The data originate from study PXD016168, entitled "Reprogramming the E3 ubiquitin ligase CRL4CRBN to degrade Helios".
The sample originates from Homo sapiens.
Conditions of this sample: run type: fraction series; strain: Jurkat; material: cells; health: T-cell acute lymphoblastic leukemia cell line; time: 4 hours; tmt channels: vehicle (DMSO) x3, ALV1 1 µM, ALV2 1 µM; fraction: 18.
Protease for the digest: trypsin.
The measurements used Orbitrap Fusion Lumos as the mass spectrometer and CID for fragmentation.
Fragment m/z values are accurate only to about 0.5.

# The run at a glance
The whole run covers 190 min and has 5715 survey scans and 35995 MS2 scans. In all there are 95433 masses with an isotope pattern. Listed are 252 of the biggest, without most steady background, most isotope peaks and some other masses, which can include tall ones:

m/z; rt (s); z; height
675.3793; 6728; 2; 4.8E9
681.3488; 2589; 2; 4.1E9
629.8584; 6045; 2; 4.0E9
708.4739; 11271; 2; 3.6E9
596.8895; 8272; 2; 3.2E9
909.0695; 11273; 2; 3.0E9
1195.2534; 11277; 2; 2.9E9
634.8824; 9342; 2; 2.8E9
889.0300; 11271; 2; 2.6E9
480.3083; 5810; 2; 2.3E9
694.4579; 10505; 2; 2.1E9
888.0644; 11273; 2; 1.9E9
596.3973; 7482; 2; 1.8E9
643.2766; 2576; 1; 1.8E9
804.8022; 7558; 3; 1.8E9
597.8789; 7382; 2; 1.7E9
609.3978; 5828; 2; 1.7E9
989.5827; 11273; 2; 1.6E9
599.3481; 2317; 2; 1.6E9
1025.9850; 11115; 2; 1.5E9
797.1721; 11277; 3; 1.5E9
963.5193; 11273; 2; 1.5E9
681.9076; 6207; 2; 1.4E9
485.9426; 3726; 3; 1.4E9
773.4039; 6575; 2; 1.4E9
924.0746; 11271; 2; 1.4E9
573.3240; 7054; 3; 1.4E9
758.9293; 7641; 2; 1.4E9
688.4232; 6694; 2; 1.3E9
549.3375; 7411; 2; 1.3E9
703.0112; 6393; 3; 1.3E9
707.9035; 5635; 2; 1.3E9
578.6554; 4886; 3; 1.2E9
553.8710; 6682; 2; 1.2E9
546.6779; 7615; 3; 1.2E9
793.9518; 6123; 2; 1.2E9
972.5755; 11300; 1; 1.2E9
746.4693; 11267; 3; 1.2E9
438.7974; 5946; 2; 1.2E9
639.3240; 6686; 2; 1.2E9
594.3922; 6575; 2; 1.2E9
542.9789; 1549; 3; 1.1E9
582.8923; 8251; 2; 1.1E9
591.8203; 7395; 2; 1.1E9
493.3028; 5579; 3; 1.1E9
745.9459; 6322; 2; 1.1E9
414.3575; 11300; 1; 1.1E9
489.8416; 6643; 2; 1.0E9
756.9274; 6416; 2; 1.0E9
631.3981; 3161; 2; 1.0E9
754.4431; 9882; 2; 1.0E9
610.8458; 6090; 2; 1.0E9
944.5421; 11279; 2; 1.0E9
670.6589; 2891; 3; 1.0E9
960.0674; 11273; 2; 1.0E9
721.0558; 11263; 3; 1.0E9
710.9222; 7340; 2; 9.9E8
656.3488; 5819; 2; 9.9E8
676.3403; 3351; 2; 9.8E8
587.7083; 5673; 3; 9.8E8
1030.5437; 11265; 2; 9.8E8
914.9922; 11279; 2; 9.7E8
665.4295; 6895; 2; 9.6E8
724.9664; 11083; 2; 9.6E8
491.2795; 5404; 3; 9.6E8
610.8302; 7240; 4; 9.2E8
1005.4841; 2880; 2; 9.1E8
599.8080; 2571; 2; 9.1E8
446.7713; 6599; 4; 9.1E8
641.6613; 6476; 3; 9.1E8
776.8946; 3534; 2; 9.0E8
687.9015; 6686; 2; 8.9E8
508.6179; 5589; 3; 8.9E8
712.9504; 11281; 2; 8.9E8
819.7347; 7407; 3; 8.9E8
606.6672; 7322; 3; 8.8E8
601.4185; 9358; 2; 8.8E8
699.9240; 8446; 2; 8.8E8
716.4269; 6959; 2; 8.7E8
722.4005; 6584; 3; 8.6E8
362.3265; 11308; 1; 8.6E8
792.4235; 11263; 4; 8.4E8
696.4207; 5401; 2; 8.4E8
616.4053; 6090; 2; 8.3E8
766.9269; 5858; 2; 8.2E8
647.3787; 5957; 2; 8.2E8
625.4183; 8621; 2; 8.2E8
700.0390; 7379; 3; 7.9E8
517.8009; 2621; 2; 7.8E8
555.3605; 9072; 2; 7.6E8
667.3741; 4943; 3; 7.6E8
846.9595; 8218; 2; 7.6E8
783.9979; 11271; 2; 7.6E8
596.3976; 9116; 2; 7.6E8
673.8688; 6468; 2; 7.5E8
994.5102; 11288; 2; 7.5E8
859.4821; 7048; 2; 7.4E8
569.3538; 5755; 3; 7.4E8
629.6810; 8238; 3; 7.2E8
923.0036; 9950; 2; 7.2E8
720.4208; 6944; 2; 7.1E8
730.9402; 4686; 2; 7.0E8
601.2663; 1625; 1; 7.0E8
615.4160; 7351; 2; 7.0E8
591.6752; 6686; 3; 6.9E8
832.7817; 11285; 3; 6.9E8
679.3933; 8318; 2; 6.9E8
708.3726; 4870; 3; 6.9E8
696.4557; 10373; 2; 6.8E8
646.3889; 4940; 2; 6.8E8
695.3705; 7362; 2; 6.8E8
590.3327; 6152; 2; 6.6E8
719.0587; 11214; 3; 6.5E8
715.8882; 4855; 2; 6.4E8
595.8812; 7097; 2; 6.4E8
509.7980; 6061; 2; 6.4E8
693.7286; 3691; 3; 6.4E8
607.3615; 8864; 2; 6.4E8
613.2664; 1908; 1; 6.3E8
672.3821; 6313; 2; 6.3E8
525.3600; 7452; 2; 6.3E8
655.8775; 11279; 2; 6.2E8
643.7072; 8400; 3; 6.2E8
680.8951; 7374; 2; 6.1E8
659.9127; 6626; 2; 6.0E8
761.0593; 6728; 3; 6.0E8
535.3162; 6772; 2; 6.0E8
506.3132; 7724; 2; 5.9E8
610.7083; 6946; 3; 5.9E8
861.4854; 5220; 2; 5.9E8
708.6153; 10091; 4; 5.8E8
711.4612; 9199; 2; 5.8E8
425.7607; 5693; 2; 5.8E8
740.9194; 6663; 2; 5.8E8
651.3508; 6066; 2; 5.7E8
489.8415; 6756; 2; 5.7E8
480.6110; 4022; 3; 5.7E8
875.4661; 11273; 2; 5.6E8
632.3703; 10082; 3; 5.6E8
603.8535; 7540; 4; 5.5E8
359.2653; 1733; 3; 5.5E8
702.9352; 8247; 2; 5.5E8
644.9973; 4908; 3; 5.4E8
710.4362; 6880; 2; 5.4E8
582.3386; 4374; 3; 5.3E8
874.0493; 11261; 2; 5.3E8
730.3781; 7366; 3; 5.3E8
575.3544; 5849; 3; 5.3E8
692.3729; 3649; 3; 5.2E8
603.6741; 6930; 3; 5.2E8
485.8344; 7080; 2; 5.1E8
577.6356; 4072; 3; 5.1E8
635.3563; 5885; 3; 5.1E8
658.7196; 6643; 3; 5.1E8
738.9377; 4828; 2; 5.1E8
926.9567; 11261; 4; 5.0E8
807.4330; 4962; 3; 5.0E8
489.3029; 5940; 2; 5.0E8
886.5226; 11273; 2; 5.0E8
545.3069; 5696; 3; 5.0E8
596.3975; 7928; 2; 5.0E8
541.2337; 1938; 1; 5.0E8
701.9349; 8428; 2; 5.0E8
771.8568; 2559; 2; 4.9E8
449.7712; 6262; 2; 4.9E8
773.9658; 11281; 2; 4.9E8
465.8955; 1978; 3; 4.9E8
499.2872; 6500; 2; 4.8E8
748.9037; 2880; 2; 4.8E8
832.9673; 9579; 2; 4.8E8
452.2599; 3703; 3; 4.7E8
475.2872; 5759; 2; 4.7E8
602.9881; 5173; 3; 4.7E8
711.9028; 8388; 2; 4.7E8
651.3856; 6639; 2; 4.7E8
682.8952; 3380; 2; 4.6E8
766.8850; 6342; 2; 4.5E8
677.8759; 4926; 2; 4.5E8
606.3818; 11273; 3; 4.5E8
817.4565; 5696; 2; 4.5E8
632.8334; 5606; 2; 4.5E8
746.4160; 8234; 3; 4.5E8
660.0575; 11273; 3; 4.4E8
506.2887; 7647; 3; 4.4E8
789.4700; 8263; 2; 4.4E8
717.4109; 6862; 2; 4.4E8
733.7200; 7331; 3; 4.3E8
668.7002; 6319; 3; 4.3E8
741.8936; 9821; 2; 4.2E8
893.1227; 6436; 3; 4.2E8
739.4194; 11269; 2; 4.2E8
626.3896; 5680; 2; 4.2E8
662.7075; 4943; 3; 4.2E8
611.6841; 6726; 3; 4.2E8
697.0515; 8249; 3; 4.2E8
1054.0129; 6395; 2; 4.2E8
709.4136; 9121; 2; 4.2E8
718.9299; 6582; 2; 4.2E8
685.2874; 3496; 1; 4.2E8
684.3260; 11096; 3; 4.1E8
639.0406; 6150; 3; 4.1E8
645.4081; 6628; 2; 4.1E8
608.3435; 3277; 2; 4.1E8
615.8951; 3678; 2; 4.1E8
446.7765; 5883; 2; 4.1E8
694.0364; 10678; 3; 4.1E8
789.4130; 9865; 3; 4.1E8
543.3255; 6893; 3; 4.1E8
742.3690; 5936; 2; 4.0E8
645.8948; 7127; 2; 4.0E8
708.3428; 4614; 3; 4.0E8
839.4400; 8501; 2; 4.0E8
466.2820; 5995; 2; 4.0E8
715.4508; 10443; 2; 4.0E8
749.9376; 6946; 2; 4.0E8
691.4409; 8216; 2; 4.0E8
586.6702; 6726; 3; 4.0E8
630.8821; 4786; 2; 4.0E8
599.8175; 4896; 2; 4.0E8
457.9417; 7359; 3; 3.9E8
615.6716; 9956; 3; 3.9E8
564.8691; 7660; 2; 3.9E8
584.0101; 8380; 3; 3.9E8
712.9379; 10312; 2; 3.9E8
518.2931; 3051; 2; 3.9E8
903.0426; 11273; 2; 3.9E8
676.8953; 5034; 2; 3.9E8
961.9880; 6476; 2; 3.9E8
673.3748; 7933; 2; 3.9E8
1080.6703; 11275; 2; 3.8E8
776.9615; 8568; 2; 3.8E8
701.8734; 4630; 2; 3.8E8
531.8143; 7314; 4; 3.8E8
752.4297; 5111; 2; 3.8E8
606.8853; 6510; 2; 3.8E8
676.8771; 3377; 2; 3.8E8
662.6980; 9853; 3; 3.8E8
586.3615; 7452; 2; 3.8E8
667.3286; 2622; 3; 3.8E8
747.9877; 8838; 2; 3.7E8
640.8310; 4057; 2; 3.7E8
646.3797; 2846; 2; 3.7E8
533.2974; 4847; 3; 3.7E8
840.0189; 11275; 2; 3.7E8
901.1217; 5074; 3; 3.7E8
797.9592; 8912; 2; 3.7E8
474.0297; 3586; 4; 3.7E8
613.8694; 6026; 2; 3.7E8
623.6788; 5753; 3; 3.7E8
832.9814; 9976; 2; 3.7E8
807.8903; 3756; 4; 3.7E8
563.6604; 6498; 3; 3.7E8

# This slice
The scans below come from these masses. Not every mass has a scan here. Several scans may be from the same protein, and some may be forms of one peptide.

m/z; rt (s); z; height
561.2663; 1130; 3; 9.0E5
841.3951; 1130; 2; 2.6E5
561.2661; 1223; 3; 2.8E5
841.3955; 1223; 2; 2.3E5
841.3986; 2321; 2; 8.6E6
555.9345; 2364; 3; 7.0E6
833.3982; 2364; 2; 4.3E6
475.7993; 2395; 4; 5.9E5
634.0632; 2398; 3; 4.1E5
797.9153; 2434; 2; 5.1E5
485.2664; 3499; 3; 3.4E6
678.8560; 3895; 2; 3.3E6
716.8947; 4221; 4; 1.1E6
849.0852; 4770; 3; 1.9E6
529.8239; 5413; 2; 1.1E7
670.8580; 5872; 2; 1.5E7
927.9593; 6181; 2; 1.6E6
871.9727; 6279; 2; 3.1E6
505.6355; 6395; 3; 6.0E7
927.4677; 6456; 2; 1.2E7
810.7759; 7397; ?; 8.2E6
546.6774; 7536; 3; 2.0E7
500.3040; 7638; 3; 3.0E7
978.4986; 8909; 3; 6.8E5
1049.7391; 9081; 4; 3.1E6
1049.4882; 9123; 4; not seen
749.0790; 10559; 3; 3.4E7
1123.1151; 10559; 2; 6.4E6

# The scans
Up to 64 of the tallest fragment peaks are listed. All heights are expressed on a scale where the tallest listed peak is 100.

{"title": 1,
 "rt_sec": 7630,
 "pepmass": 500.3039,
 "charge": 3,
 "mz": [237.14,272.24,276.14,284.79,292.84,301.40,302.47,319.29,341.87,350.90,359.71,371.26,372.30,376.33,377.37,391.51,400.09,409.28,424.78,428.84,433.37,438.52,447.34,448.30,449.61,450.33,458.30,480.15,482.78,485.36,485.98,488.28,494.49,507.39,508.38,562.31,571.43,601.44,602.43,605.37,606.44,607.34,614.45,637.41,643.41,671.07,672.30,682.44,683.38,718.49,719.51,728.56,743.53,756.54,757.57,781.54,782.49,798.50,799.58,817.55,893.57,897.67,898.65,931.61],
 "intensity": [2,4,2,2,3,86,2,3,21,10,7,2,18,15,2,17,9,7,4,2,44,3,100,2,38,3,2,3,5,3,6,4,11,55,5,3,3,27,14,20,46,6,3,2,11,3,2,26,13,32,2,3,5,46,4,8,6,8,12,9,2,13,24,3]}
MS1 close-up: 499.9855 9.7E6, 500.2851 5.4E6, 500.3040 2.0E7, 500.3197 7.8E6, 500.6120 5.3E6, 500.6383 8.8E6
Candidate sequences:
* [TMT6plex]-LWNLHVMK[TMT6plex] 99%
Source protein: Polycomb protein SUZ12 (SUZ12, Q15022)
Marked peaks: b5++ (447.34), y2+ (507.39), b4+ (756.54), y3+ (606.44), y4++ (372.30), y1+ (376.33), b3+ (643.41), prec-H2O+++ (494.49), y6++ (485.98), y3+ iso1 (607.34), y2+ iso1 (508.38), y4+ (743.53), b4+ iso1 (757.57), b7++ (562.31), y5++ (428.84), y1+ iso1 (377.37), b5+ (893.57)

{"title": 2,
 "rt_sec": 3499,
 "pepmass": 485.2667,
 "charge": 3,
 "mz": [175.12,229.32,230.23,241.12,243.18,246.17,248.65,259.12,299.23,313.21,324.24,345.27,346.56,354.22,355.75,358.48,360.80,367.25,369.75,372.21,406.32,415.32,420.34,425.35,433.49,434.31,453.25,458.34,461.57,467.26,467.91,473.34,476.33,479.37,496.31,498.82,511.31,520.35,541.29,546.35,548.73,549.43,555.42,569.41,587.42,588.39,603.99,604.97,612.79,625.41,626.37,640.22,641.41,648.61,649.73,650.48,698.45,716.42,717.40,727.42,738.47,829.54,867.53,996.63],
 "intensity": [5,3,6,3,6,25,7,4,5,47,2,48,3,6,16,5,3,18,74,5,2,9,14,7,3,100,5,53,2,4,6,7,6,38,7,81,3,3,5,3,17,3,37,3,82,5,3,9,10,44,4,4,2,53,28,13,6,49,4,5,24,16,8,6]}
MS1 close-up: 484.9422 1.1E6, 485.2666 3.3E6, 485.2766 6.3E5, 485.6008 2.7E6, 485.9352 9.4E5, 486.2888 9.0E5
Candidate sequences:
* [TMT6plex]-HEELEELVAR 99%
Source protein: Serine palmitoyltransferase 2 (SPTLC2, O15270)
Marked peaks: b5++ (434.31), y5+ (587.42), b6++ (498.82), b4++ (369.75), y4+ (458.34), y6+ (716.42), y3+ (345.27), b3++ (313.21), b3+ (625.41), prec-H2O+++ (479.37), b7++ (555.42), y2+ (246.17), b4+ (738.47), b1+ (367.25), y7+ (829.54), b8++ (604.97), y7++ (415.32), b5+ (867.53), b2+ (496.31), b2++ (248.65), y6-H2O+ (698.45), b6+ (996.63), y5+ iso1 (588.39), y1+ (175.12), b3+ iso1 (626.37), y6+ iso1 (717.40), y5-H2O+ (569.41)

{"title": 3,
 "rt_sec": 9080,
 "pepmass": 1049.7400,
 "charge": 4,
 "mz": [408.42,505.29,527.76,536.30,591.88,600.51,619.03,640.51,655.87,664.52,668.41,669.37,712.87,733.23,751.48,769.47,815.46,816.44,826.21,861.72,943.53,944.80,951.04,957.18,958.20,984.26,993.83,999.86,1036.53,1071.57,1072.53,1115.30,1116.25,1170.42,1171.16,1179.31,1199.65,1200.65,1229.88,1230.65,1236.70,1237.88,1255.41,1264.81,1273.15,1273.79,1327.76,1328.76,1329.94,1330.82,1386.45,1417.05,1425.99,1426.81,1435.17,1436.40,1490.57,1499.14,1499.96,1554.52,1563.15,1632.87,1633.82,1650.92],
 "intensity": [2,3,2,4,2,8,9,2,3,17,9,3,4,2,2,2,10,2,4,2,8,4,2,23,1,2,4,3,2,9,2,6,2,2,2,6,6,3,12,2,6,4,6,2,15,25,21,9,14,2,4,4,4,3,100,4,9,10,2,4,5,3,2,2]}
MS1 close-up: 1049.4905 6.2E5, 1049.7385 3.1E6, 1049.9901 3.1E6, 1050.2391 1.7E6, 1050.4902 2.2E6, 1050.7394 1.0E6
Candidate sequences:
* [TMT6plex]-GSMYM[Oxidation]QQQQPLLSTQDFNMAADIDPQNADVYHHR picked at isotope +1 50%
* [TMT6plex]-GSMYM[Oxidation]QQQQPLLSTQDFNMAADIDPQN[Deamidated]ADVYHHR 20%
* [TMT6plex]-GSMYM[Oxidation]QQQQPLLSTQDFN[Deamidated]MAADIDPQNADVYHHR 15%
* [TMT6plex]-GSMYM[Oxidation]QQQQPLLSTQDFNMAADIDPQ[Deamidated]NADVYHHR 5%
The 1 Da shift has two readings: isotope or deamidation.
Source protein: Mitochondrial import receptor subunit TOM70 (TOMM70, O94826)
Marked peaks under the best match: y25++ (1435.17), y25+++ (957.18), b9+ (1327.76), b9++ (664.52), y22++ or b20++ (1273.15), y23++ (1329.94), y21++ (1229.88), b5+ (815.46), y26++ (1499.14), b7+ (1071.57), b4+ (668.41), b9+ iso1 (1328.76), y10++ (619.03), y26-NH3++ (1490.57), b6+ (943.53), b8+ (1199.65), y10+ (1236.70), y20++ (1179.31), y24++ (1386.45), b3+ (505.29), b8+ iso1 (1200.65), b4+ iso1 (669.37), b5+ iso1 (816.44), y15++ (861.72), b7+ iso1 (1072.53)

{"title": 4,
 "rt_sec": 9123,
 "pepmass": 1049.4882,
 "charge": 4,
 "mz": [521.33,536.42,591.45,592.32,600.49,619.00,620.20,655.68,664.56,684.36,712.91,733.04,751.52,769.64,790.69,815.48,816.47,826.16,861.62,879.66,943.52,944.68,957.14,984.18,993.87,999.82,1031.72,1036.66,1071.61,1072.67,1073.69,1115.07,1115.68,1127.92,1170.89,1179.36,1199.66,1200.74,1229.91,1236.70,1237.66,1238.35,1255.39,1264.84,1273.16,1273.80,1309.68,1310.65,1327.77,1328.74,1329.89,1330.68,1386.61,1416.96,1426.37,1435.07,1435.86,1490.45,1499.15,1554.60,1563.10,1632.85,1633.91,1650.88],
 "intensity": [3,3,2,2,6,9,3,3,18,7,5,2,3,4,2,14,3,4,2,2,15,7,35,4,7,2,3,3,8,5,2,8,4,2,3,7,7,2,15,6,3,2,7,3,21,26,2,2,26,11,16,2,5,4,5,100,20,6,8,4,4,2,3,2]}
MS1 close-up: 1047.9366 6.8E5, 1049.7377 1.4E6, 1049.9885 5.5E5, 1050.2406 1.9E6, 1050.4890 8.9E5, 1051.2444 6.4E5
Candidate sequences:
* [TMT6plex]-GSM[Oxidation]YMQQQQPLLSTQDFNMAADIDPQNADVYHHR 98%
Source protein: Mitochondrial import receptor subunit TOM70 (TOMM70, O94826)
Marked peaks: y25++ (1435.07), y25+++ (957.14), b9+ (1327.77), y22++ or b20++ (1273.16), b9++ (664.56), y23++ (1329.89), b6+ (943.52), y21++ (1229.91), b5+ (815.48), b9+ iso1 (1328.74), y10++ (619.00), b7+ (1071.61), y26++ (1499.15), y19++ or b17++ (1115.07), b4+ (684.36), b8+ (1199.66), b6+ iso1 (944.68), y20++ (1179.36), y10+ (1236.70), b7+ iso1 (1072.67), b3+ (521.33), b5+ iso1 (816.47), b8+ iso1 (1200.74), y15++ (861.62)

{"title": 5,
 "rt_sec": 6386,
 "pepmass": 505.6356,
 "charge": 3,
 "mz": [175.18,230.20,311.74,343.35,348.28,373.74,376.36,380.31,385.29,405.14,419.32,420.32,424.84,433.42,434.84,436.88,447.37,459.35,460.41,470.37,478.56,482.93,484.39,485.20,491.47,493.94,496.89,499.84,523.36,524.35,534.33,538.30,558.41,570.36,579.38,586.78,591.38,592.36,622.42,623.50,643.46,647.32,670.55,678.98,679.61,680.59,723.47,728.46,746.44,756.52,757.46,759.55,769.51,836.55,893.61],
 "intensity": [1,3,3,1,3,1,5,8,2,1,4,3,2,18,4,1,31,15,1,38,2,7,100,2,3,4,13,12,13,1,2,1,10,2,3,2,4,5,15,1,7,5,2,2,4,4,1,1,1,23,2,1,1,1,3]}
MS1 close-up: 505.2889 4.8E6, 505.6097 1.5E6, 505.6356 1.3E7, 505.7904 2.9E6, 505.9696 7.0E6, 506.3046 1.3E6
Against scan 1, this peptide measures about 16.00 Da heavier. Shared peaks include that scan's b3+, b4+, b5+, b5++ and y1+. Shifted by that mass, divided by the ion's charge: that scan's b7++ to 570.36, y2+ to 523.36, y3+ to 622.42, y4++ to 380.31, y6++ to 493.94.
Candidate sequences:
* [TMT6plex]-LWNLHVM[Oxidation]K[TMT6plex] 99%
Source protein: Polycomb protein SUZ12 (SUZ12, Q15022)
Marked peaks: b5++ (447.37), b4+ (756.52), y3+ (622.42), y2+ (523.36), b6++ (496.89), prec-H2O+++ (499.84), y4++ (380.31), b3+ (643.46), y1+ (376.36), y6++ (493.94), y3++ (311.74), b5+ (893.61), b7++ (570.36), y7++ (586.78), b4+ iso1 (757.46), y2+ iso1 (524.35), y3+ iso1 (623.50)

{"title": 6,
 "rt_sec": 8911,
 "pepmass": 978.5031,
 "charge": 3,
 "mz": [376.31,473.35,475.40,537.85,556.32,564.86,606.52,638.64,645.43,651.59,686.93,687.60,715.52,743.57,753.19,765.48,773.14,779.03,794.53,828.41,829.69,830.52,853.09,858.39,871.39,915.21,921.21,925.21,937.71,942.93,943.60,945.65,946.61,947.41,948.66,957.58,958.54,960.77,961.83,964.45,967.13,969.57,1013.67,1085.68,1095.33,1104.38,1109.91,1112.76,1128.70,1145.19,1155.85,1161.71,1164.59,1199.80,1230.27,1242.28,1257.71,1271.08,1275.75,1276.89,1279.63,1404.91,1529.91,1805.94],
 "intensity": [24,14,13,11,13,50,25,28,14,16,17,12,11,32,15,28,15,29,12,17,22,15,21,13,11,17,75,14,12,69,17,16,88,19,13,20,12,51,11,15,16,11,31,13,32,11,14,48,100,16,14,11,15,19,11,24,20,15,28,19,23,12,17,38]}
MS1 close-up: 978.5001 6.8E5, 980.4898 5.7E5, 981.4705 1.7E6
Candidate sequences:
* [TMT6plex]-PGNFPSLAVSSNEFEPSNSHMVK[TMT6plex] 99%
Source protein: Polycomb protein SUZ12 (SUZ12, Q15022)
Marked peaks: y8+ (1128.70), b16-H2O++ (942.93), y15++ (960.77), y8++ (564.86), b9+ (1112.76), b15+ (1805.94), y4+ (743.57), b8+ (1013.67), y21++ (1275.75), b13++ (765.48), y3+ (606.52), y1+ (376.31), b22++ (1279.63), b6+ (829.69), y9+ (1257.71), b10+ (1199.80), b13+ (1529.91), y19++ (1145.19), b20++ (1164.59), b20-H2O++ (1155.85), b4+ (645.43), y2+ (475.40), y10+ (1404.91), b21++ (1230.27)

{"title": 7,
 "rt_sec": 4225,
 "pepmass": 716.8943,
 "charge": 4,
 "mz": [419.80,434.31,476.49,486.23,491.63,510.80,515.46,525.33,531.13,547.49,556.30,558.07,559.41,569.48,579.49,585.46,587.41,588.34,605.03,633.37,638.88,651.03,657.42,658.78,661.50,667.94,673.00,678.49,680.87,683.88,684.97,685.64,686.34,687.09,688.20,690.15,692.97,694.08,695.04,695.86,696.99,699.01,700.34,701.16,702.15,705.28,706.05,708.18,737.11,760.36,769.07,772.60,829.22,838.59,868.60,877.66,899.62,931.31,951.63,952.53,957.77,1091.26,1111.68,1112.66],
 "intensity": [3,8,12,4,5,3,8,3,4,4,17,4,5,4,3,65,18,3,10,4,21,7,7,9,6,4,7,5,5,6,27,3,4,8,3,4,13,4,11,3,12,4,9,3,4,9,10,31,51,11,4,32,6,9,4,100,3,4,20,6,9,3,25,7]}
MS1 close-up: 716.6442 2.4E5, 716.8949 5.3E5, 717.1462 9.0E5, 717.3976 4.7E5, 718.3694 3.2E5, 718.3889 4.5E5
Candidate sequences:
* [TMT6plex]-QQTPPGLC[Carbamidomethyl]PLAGN[Deamidated]SVHEDK[TMT6plex]K[TMT6plex] 90%
Source protein: Oligoribonuclease, mitochondrial (REXO2, Q9Y3B8)
Marked peaks: y12++ (877.66), y12+++ (585.46), y9++ (737.11), y10++ (772.60), b8+ (1111.68), y13+++ (638.88), b7+ (951.63), b3+ (587.41), b7++ (476.49), b11++ (696.99), y17+++ (760.36), b9++ (605.03), y13++ (957.77), b6+ (838.59), b8+ iso1 (1112.66), y11++ (829.22), b7+ iso1 (952.53), a3+ (559.41), b3-H2O+ (569.48), b2+ (486.23), y16++ (1091.26), b3+ iso1 (588.34)

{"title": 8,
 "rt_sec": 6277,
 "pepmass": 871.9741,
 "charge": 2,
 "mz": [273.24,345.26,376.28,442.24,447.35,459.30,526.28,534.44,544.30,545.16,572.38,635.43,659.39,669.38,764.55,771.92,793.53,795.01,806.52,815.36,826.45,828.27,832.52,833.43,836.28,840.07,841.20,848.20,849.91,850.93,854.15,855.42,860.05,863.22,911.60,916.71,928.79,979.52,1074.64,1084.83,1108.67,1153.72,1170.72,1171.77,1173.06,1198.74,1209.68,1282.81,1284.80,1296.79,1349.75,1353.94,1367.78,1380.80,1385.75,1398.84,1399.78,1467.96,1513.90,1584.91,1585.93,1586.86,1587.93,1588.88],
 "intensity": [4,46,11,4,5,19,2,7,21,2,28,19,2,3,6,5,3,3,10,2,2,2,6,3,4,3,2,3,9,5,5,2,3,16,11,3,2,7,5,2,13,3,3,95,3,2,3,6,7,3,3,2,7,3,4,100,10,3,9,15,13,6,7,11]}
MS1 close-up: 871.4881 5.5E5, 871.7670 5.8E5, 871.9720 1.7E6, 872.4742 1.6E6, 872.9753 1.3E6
Candidate sequences: none found

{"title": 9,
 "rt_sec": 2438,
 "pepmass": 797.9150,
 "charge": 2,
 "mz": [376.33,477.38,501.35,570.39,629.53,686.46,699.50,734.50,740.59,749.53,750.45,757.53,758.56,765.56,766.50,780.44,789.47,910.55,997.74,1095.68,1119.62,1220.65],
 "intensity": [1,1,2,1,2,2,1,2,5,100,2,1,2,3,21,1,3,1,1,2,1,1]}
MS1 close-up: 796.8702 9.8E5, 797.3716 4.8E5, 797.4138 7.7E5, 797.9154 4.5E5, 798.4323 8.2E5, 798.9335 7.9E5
Candidate sequences: not identified

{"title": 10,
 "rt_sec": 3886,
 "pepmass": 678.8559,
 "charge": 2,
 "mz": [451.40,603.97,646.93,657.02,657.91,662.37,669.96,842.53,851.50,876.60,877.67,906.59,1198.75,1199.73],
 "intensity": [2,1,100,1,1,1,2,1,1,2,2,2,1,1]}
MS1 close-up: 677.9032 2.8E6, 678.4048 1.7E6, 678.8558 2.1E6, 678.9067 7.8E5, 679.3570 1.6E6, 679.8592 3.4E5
Candidate sequences:
* [TMT6plex]-M[Oxidation]ELSAEYLR 90%
Source protein: BolA-like protein 2 (BOLA2, Q9H3K6)
Marked peaks: prec-H2O++ (669.96), b6+ (906.59), y3+ (451.40)

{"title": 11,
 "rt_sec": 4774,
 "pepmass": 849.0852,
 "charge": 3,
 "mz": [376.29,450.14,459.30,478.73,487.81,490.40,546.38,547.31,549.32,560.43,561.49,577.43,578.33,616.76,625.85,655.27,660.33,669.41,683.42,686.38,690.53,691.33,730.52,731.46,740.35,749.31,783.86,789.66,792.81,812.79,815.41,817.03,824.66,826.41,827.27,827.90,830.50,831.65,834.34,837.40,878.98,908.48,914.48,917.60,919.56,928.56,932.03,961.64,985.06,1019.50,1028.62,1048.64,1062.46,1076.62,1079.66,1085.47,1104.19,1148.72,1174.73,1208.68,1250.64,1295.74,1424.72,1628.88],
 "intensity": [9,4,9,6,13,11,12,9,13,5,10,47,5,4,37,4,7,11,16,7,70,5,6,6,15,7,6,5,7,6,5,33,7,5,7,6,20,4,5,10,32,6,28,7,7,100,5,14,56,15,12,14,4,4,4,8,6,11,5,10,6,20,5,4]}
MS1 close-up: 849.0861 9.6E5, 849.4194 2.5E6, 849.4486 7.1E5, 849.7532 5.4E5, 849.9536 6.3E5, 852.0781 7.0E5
Candidate sequences:
* [TMT6plex]-GSTAHFSGFESC[Carbamidomethyl]SN[Deamidated]GVISNK[TMT6plex] 95%
Source protein: Ran-binding protein 9 (RANBP9, Q96S59)
Marked peaks: b16++ (928.56), y4+ (690.53), b17++ (985.06), y3+ (577.43), b10++ (625.85), b15++ (878.98), b6+ (830.50), y10+ (1295.74), b5+ (683.42), b12-H2O++ (740.35), b18-H2O++ (1019.50), y8+ (1048.64), y7+ (961.64), b8++ (487.81), b4+ (546.38), b18++ (1028.62), b11++ (669.41), y2+ (490.40), y9+ (1208.68), b9++ (561.49), b7++ (459.30), y1+ (376.29), b19++ (1085.47), b7+ (917.60), b16-H2O++ (919.56), b12++ (749.31), b10+ (1250.64), y3-NH3+ (560.43), y4+ iso1 (691.33), y15++ (932.03), y11+ (1424.72), y5+ (789.66), y3+ iso1 (578.33), b19-H2O++ (1076.62), y13+ (1628.88), b6+ iso1 (831.65)

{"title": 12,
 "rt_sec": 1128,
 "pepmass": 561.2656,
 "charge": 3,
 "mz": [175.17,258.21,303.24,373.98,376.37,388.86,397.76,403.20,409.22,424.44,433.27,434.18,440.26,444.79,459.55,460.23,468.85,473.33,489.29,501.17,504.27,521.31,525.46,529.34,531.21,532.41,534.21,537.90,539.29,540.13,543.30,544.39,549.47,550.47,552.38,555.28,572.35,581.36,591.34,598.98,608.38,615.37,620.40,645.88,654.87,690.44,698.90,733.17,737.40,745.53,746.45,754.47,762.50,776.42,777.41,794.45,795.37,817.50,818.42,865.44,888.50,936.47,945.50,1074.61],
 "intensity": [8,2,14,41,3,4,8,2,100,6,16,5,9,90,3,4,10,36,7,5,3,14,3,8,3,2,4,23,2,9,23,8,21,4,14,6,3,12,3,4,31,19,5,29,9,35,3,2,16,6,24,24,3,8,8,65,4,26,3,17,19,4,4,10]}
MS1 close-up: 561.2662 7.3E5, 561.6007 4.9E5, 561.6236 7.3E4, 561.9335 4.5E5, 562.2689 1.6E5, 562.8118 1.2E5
Candidate sequences:
* [TMT6plex]-EGGAAMAAGESM[Oxidation]AQR 99%
Source protein: Oligoribonuclease, mitochondrial (REXO2, Q9Y3B8)
Marked peaks: b7++ (409.22), b8++ (444.79), y7+ (794.45), b6++ (373.98), b3+ or b9++ (473.33), b13++ (690.44), y5+ (608.38), b12-H2O++ (645.88), b7+ (817.50), b6+ (746.45), b14++ (754.47), b10++ (537.90), b5+ (615.37), b8+ (888.50), y8+ (865.44), y6+ (737.40), y8++ (433.27), y4+ (521.31), y2+ (303.24), b11++ (581.36), y9++ (468.85), b10+ (1074.61), b12++ (654.87), y7++ (397.76), y1+ (175.17), y7-H2O+ (776.42), b14-H2O++ (745.53), y10++ (534.21), y7+ iso1 (795.37), y9+ (936.47), b9+ (945.50), b7+ iso1 (818.42), b11-H2O++ (572.35), y5-NH3+ (591.34), y4-NH3+ (504.27)

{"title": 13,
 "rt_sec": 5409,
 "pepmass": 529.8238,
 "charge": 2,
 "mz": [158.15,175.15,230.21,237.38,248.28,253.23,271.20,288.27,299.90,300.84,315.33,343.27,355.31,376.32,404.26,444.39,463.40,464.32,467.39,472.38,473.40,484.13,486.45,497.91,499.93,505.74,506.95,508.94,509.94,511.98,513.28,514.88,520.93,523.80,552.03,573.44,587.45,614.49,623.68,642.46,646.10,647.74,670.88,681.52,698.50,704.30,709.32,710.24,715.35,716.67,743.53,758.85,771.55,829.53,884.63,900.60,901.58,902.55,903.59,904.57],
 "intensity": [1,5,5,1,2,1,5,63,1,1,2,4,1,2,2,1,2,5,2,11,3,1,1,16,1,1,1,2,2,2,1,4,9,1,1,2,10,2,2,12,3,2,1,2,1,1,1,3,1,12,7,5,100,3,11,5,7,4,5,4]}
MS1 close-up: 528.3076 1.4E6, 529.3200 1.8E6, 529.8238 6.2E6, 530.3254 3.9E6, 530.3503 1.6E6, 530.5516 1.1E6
Candidate sequences:
* [TMT6plex]-LEGLELR 65%
Marked peaks: b5+ (771.55), y2+ (288.27), b4+ (642.46), b6+ (884.63), b2+ (472.38), y5+ (587.45), prec-H2O++ (520.93), a5+ (743.53), y1+ (175.15), y2-NH3+ (271.20), b1+ (343.27), b2+ iso1 (473.40), a4+ (614.49), a1+ (315.33)

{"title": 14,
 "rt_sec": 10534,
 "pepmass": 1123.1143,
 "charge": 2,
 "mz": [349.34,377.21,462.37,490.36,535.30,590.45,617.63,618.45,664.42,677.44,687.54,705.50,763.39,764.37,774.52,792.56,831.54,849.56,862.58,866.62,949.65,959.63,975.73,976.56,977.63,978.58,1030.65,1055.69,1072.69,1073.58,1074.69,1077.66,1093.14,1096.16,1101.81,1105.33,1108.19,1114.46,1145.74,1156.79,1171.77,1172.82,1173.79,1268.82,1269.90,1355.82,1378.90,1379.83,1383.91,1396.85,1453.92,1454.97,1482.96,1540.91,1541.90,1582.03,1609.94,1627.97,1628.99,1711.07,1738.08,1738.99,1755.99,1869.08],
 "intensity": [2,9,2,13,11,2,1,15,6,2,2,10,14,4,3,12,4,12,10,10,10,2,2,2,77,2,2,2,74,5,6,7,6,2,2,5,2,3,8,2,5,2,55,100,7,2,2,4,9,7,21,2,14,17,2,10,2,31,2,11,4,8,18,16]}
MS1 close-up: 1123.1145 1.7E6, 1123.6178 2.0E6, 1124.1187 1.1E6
Candidate sequences:
* [TMT6plex]-FIQSSGQPVPLVVESC[Carbamidomethyl]IR 99%
Source protein: Rho GTPase-activating protein 4 (ARHGAP4, P98171)
Marked peaks: y11+ (1268.82), b7+ (977.63), y9+ (1072.69), b9+ (1173.79), y15+ (1627.97), y13+ (1453.92), y16+ (1755.99), y14+ (1540.91), y17+ (1869.08), b3+ (618.45), b12+ (1482.96), y6+ (763.39), b2+ (490.36), b5+ (792.56), b6+ (849.56), y4+ (535.30), b14+ (1711.07), b13+ (1582.03), y7+ (862.58), a7+ (949.65), b4+ (705.50), b11+ (1383.91), b1+ (377.21), y16-NH3+ (1738.99), a9+ (1145.74), y12+ (1396.85), y11+ iso1 (1269.90), y5+ (664.42), b8+ (1074.69), y10+ (1171.77), y9+ iso1 (1073.58), y6+ iso1 (764.37), b6-H2O+ (831.54), y12-NH3+ (1379.83), y16-H2O+ (1738.08), b5-H2O+ (774.52), y9-NH3+ (1055.69), b7+ iso1 (978.58), a4+ (677.44), b7-H2O+ (959.63), y10+ iso1 (1172.82), y8+ (975.73), y15+ iso1 (1628.99), y14+ iso1 (1541.90), a2+ (462.37), a3+ (590.45), b9-NH3+ (1156.79), y12-H2O+ (1378.90), a1+ (349.34), y15-H2O+ (1609.94), b4-H2O+ (687.54)

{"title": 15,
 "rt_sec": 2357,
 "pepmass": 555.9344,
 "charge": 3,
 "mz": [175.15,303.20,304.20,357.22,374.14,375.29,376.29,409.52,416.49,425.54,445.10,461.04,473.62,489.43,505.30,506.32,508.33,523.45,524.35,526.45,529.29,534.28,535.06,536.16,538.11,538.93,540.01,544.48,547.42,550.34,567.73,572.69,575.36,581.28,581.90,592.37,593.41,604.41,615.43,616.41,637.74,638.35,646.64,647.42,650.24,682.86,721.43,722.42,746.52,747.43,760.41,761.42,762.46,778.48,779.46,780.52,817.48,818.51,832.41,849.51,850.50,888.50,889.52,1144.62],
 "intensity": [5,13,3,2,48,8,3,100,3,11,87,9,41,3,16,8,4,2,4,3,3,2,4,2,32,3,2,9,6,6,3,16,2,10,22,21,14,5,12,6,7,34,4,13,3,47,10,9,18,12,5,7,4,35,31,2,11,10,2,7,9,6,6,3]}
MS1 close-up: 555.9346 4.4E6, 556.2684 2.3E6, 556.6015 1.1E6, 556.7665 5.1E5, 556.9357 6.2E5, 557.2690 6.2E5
Compared with scan 12, this peptide measures about 15.99 Da lighter. Recurring here: that scan's b7+, b7++, b8+, b8++, b10++, b11++, y1+ and y2+. Shifted by that mass: that scan's y4+ to 505.30, y5+ to 592.37, y6+ to 721.43, y7+ to 778.48, y8+ to 849.51.
Candidate sequences:
* [TMT6plex]-EGGAAMAAGESMAQR 99%
Source protein: Oligoribonuclease, mitochondrial (REXO2, Q9Y3B8)
Marked peaks: b7++ (409.52), b8++ (445.10), y3+ (374.14), b9++ (473.62), y7+ (778.48), b10++ (538.11), y5+ (592.37), b6+ or b14++ (746.52), y4+ (505.30), y2+ (303.20), b5+ (615.43), b7+ (817.48), y8++ (425.54), y6+ (721.43), b11++ (581.28), y9++ (461.04), b4+ (544.48), y3+ iso1 (375.29), y4+ iso1 (506.32), y8+ (849.51), y7-NH3+ (761.42), b8+ (888.50), y7-H2O+ (760.41), y1+ (175.15), y7-NH3+ iso1 (762.46), y8-NH3+ (832.41), y5-NH3+ (575.36), y3-NH3+ (357.22)

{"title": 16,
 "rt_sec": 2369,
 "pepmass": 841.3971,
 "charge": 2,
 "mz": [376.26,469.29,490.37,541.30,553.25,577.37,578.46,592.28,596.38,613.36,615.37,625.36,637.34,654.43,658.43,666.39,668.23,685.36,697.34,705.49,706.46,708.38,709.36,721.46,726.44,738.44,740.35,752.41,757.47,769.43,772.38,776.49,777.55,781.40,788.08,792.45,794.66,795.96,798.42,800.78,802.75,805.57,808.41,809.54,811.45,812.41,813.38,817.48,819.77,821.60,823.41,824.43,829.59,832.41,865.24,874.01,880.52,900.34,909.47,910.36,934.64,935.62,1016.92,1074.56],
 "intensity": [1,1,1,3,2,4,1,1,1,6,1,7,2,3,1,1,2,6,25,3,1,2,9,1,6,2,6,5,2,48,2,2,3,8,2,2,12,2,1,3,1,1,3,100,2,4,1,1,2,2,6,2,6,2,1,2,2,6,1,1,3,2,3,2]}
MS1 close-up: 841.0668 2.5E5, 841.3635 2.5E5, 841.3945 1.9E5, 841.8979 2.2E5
Candidate sequences:
* [TMT6plex]-EGGAAMAAGESM[Oxidation]AQR 85%
Source protein: Oligoribonuclease, mitochondrial (REXO2, Q9Y3B8)
Marked peaks: y7+ (794.66), prec-H2O++ (832.41)

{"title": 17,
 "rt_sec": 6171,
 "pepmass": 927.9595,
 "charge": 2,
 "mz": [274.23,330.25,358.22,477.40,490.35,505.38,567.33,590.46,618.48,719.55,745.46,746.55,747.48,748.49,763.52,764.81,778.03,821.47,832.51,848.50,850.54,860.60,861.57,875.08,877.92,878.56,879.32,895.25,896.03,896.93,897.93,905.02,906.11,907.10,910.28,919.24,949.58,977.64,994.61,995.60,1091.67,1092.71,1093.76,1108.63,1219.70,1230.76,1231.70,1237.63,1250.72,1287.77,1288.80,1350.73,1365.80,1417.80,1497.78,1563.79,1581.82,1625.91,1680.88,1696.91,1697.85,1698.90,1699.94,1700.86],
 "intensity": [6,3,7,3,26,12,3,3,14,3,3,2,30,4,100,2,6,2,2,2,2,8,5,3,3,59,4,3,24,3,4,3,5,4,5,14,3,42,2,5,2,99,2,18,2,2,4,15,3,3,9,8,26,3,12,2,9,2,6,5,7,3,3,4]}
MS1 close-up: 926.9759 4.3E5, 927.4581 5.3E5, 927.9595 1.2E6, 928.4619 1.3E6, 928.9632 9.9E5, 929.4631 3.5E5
Candidate sequences:
* [TMT6plex]-QFIEMVN[Deamidated]GTDSEVR 99%
Source protein: Ran-binding protein 9 (RANBP9, Q96S59)
Marked peaks: y7+ (763.52), b7+ (1092.71), b5+ or y8+ (878.56), b6+ or y9+ (977.64), b4+ (747.48), b10+ (1365.80), y4+ (490.35), y10+ (1108.63), y11+ (1237.63), prec-H2O++ (919.24), b3+ (618.48), y13+ (1497.78), b2+ (505.38), b12+ (1581.82), y12+ (1350.73), b1+ (358.22), y2+ (274.23), b13+ (1680.88), b4+ iso1 (748.49), a3+ (590.46), a2+ (477.40), a4+ (719.55), a1+ (330.25), b9+ (1250.72), y7-H2O+ (745.46), a6+ (949.58), y11-H2O+ (1219.70), b12-H2O+ (1563.79), a5+ (850.54), b7+ iso1 (1093.76)

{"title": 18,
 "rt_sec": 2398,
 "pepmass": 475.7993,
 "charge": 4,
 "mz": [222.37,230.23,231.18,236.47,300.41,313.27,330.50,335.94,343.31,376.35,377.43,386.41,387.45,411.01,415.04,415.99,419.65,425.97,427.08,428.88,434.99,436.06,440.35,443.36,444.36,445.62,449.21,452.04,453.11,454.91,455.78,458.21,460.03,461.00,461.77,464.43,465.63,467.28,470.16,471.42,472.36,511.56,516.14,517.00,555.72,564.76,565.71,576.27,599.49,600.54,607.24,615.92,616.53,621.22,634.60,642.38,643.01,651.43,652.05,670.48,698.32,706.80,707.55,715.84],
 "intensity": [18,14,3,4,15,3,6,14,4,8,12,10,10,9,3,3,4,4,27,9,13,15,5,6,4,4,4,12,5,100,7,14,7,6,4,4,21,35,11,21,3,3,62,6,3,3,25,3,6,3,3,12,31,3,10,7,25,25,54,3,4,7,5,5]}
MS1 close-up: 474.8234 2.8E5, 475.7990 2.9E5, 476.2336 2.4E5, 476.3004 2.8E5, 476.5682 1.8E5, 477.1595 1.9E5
Candidate sequences:
* K[TMT6plex]LQATVQELQK[TMT6plex]R 95%
Source protein: Coronin-1A (CORO1A, P31146)
Marked peaks: y6++ (516.14), y9++ (651.43), y7++ (565.71), b3++ (300.41), b6++ (436.06), b4++ (335.94), y5++ (452.04), y8++ (615.92), y7+++ or b5-H2O++ (377.43), b5++ (386.41), a2+ (443.36), b3+ (599.49), b3+ iso1 (600.54), b4+ (670.48)

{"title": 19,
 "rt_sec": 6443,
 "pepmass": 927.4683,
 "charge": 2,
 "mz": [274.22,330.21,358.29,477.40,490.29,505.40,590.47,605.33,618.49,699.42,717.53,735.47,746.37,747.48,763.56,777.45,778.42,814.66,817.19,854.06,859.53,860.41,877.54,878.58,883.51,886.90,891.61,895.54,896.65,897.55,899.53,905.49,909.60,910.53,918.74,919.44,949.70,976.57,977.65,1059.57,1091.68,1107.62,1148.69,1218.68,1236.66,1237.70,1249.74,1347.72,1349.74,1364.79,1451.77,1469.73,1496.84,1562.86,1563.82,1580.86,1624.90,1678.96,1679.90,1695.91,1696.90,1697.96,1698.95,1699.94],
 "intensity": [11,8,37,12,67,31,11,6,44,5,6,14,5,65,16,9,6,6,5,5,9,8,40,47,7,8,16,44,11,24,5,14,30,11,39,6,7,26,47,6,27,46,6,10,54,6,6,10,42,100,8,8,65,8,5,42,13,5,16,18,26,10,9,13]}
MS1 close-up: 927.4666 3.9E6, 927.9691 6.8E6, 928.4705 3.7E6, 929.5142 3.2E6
Compared with scan 17, the neutral mass is about 0.98 Da lighter. Recurring here: scan 17's b1+, b2+, b3+, b4+, y2+, y4+ and y7+.
Candidate sequences:
* [TMT6plex]-QFIEMVNGTDSEVR 99%
Source protein: Ran-binding protein 9 (RANBP9, Q96S59)
Marked peaks: b10+ (1364.79), y4+ (490.29), y13+ (1496.84), b4+ (747.48), y11+ (1236.66), b5+ (878.58), b6+ (977.65), y10+ (1107.62), b3+ (618.49), b12+ (1580.86), y12+ (1349.74), y8+ (877.54), prec-H2O++ (918.74), b1+ (358.29), b2+ (505.40), b7+ (1091.68), y9+ (976.57), y7+ (763.56), b13+ (1679.90), a2+ (477.40), a3+ (590.47), y2+ (274.22), b10-NH3+ (1347.72), y11-H2O+ (1218.68), y8-H2O+ (859.53), b11+ (1451.77), a1+ (330.21), b12-H2O+ (1562.86), a6+ (949.70), y5+ (605.33), b9+ (1249.74), y11+ iso1 (1237.70), b8+ (1148.69), y7-NH3+ (746.37)

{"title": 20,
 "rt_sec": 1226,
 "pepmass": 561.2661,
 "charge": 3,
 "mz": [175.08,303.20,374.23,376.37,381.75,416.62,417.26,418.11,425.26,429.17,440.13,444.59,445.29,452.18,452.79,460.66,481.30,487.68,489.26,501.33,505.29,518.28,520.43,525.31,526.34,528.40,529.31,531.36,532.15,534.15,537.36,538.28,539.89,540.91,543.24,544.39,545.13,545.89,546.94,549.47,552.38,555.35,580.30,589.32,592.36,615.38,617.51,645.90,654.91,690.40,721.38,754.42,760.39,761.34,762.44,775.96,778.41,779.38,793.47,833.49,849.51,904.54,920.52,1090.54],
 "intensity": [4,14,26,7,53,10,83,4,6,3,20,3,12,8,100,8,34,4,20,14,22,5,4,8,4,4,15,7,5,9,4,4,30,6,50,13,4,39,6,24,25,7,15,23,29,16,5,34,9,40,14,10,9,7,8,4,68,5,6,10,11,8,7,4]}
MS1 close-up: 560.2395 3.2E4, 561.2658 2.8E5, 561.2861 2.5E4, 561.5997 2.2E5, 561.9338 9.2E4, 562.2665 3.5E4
The same precursor as scan 12, but 2 min later. A modification may sit on another residue here, which would move the fragments between the two sites. Shared peaks include that scan's b5+, b12++, b13++, b14++, y1+, y2+ and y10++.
Candidate sequences:
* [TMT6plex]-EGGAAM[Oxidation]AAGESMAQR 99%
Source protein: Oligoribonuclease, mitochondrial (REXO2, Q9Y3B8)
Marked peaks: b8++ (452.79), b7++ (417.26), y7+ (778.41), b13++ (690.40), b10++ (545.89), b12-H2O++ (645.90), b9++ (481.30), y5+ (592.36), y3+ (374.23), b11++ (589.32), y4+ (505.29), b5+ (615.38), b11-H2O++ (580.30), y6+ (721.38), y2+ (303.20), a3+ (445.29), y8+ (849.51), b7+ (833.49), b14++ (754.42), y10++ (534.15), y7-H2O+ (760.39), b12++ (654.91), b6+ (762.44), y9++ (460.66), b8+ (904.54), y10-H2O++ (525.31), y9+ (920.52), prec-H2O+++ (555.35), y8++ (425.26), y7+ iso1 (779.38), y1+ (175.08), b10+ (1090.54)

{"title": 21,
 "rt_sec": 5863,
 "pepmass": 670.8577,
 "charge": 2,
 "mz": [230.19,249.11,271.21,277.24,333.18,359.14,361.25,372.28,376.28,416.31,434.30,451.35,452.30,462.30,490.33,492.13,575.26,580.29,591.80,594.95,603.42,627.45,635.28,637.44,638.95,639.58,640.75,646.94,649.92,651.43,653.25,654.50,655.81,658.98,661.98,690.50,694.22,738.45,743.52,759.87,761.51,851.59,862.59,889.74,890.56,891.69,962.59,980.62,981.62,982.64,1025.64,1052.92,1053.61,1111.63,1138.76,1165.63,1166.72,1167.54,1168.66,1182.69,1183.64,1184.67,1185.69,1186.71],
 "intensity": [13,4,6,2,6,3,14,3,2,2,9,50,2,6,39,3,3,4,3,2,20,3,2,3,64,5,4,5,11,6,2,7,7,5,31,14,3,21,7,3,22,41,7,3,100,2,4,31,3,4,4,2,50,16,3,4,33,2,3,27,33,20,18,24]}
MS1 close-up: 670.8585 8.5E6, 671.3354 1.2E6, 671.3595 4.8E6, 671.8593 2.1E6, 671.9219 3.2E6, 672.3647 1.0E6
Candidate sequences:
* [TMT6plex]-MELSAEYLR 99%
Source protein: BolA-like protein 2 (BOLA2, Q9H3K6)
Marked peaks: b6+ (890.56), y3+ (451.35), b7+ (1053.61), y7+ (851.59), b2+ (490.33), b8+ (1166.72), y8+ (980.62), prec-H2O++ (661.98), b5+ (761.51), y6+ (738.45), b3+ (603.42), b4+ (690.50), b1+ (361.25), y3-NH3+ (434.30), b5-H2O+ (743.52), a6+ (862.59), a2+ (462.30), y5+ (651.43), y2-NH3+ (271.21), a7+ (1025.64), y8-H2O+ (962.59), y8+ iso1 (981.62), y3+ iso1 (452.30), b8+ iso1 (1167.54), b6+ iso1 (891.69)

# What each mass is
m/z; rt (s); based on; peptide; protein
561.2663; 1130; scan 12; [TMT6plex]-EGGAAMAAGESM[Oxidation]AQR; REXO2
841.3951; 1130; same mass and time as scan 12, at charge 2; [TMT6plex]-EGGAAMAAGESM[Oxidation]AQR; REXO2
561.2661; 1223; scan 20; [TMT6plex]-EGGAAM[Oxidation]AAGESMAQR; REXO2
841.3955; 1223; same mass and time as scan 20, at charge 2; [TMT6plex]-EGGAAM[Oxidation]AAGESMAQR; REXO2
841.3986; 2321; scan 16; [TMT6plex]-EGGAAMAAGESM[Oxidation]AQR; REXO2
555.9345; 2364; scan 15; [TMT6plex]-EGGAAMAAGESMAQR; REXO2
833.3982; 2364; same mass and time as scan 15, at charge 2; [TMT6plex]-EGGAAMAAGESMAQR; REXO2
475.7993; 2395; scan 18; K[TMT6plex]LQATVQELQK[TMT6plex]R; CORO1A
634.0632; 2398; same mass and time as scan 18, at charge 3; K[TMT6plex]LQATVQELQK[TMT6plex]R; CORO1A
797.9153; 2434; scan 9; not assigned; -
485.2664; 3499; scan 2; [TMT6plex]-HEELEELVAR; SPTLC2
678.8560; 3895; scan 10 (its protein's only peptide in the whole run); [TMT6plex]-M[Oxidation]ELSAEYLR; BOLA2 (rests on one peptide)
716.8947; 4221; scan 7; [TMT6plex]-QQTPPGLC[Carbamidomethyl]PLAGN[Deamidated]SVHEDK[TMT6plex]K[TMT6plex]; REXO2
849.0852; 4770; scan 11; [TMT6plex]-GSTAHFSGFESC[Carbamidomethyl]SN[Deamidated]GVISNK[TMT6plex]; RANBP9
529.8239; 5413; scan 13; [TMT6plex]-LEGLELR (uncertain); -
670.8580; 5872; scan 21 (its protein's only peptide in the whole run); [TMT6plex]-MELSAEYLR; BOLA2 (rests on one peptide)
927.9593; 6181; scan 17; [TMT6plex]-QFIEMVN[Deamidated]GTDSEVR; RANBP9
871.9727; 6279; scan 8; not assigned; -
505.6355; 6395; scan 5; [TMT6plex]-LWNLHVM[Oxidation]K[TMT6plex]; SUZ12
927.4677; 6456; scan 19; [TMT6plex]-QFIEMVNGTDSEVR; RANBP9
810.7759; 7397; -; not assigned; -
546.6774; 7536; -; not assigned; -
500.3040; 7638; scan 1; [TMT6plex]-LWNLHVMK[TMT6plex]; SUZ12
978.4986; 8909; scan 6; [TMT6plex]-PGNFPSLAVSSNEFEPSNSHMVK[TMT6plex]; SUZ12
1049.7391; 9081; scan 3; [TMT6plex]-GSMYM[Oxidation]QQQQPLLSTQDFNMAADIDPQNADVYHHR picked at isotope +1 (uncertain); TOMM70
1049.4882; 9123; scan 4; [TMT6plex]-GSM[Oxidation]YMQQQQPLLSTQDFNMAADIDPQNADVYHHR; TOMM70
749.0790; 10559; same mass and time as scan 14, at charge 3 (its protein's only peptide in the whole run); [TMT6plex]-FIQSSGQPVPLVVESC[Carbamidomethyl]IR; ARHGAP4 (rests on one peptide)
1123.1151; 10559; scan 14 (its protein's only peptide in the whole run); [TMT6plex]-FIQSSGQPVPLVVESC[Carbamidomethyl]IR; ARHGAP4 (rests on one peptide)

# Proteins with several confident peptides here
- Scans 1, 5 and 6: 2 peptides of Polycomb protein SUZ12 (SUZ12, Q15022). These scans cover residues 224-246 and 616-623 of its 739 residues.
- Scans 7, 12, 15, 16 and 20: 2 peptides of Oligoribonuclease, mitochondrial (REXO2, Q9Y3B8). These scans cover residues 28-42 and 130-149 of its 237 residues.
- Scans 11, 17 and 19: 2 peptides of Ran-binding protein 9 (RANBP9, Q96S59). These scans cover residues 448-461 and 502-521 of its 729 residues.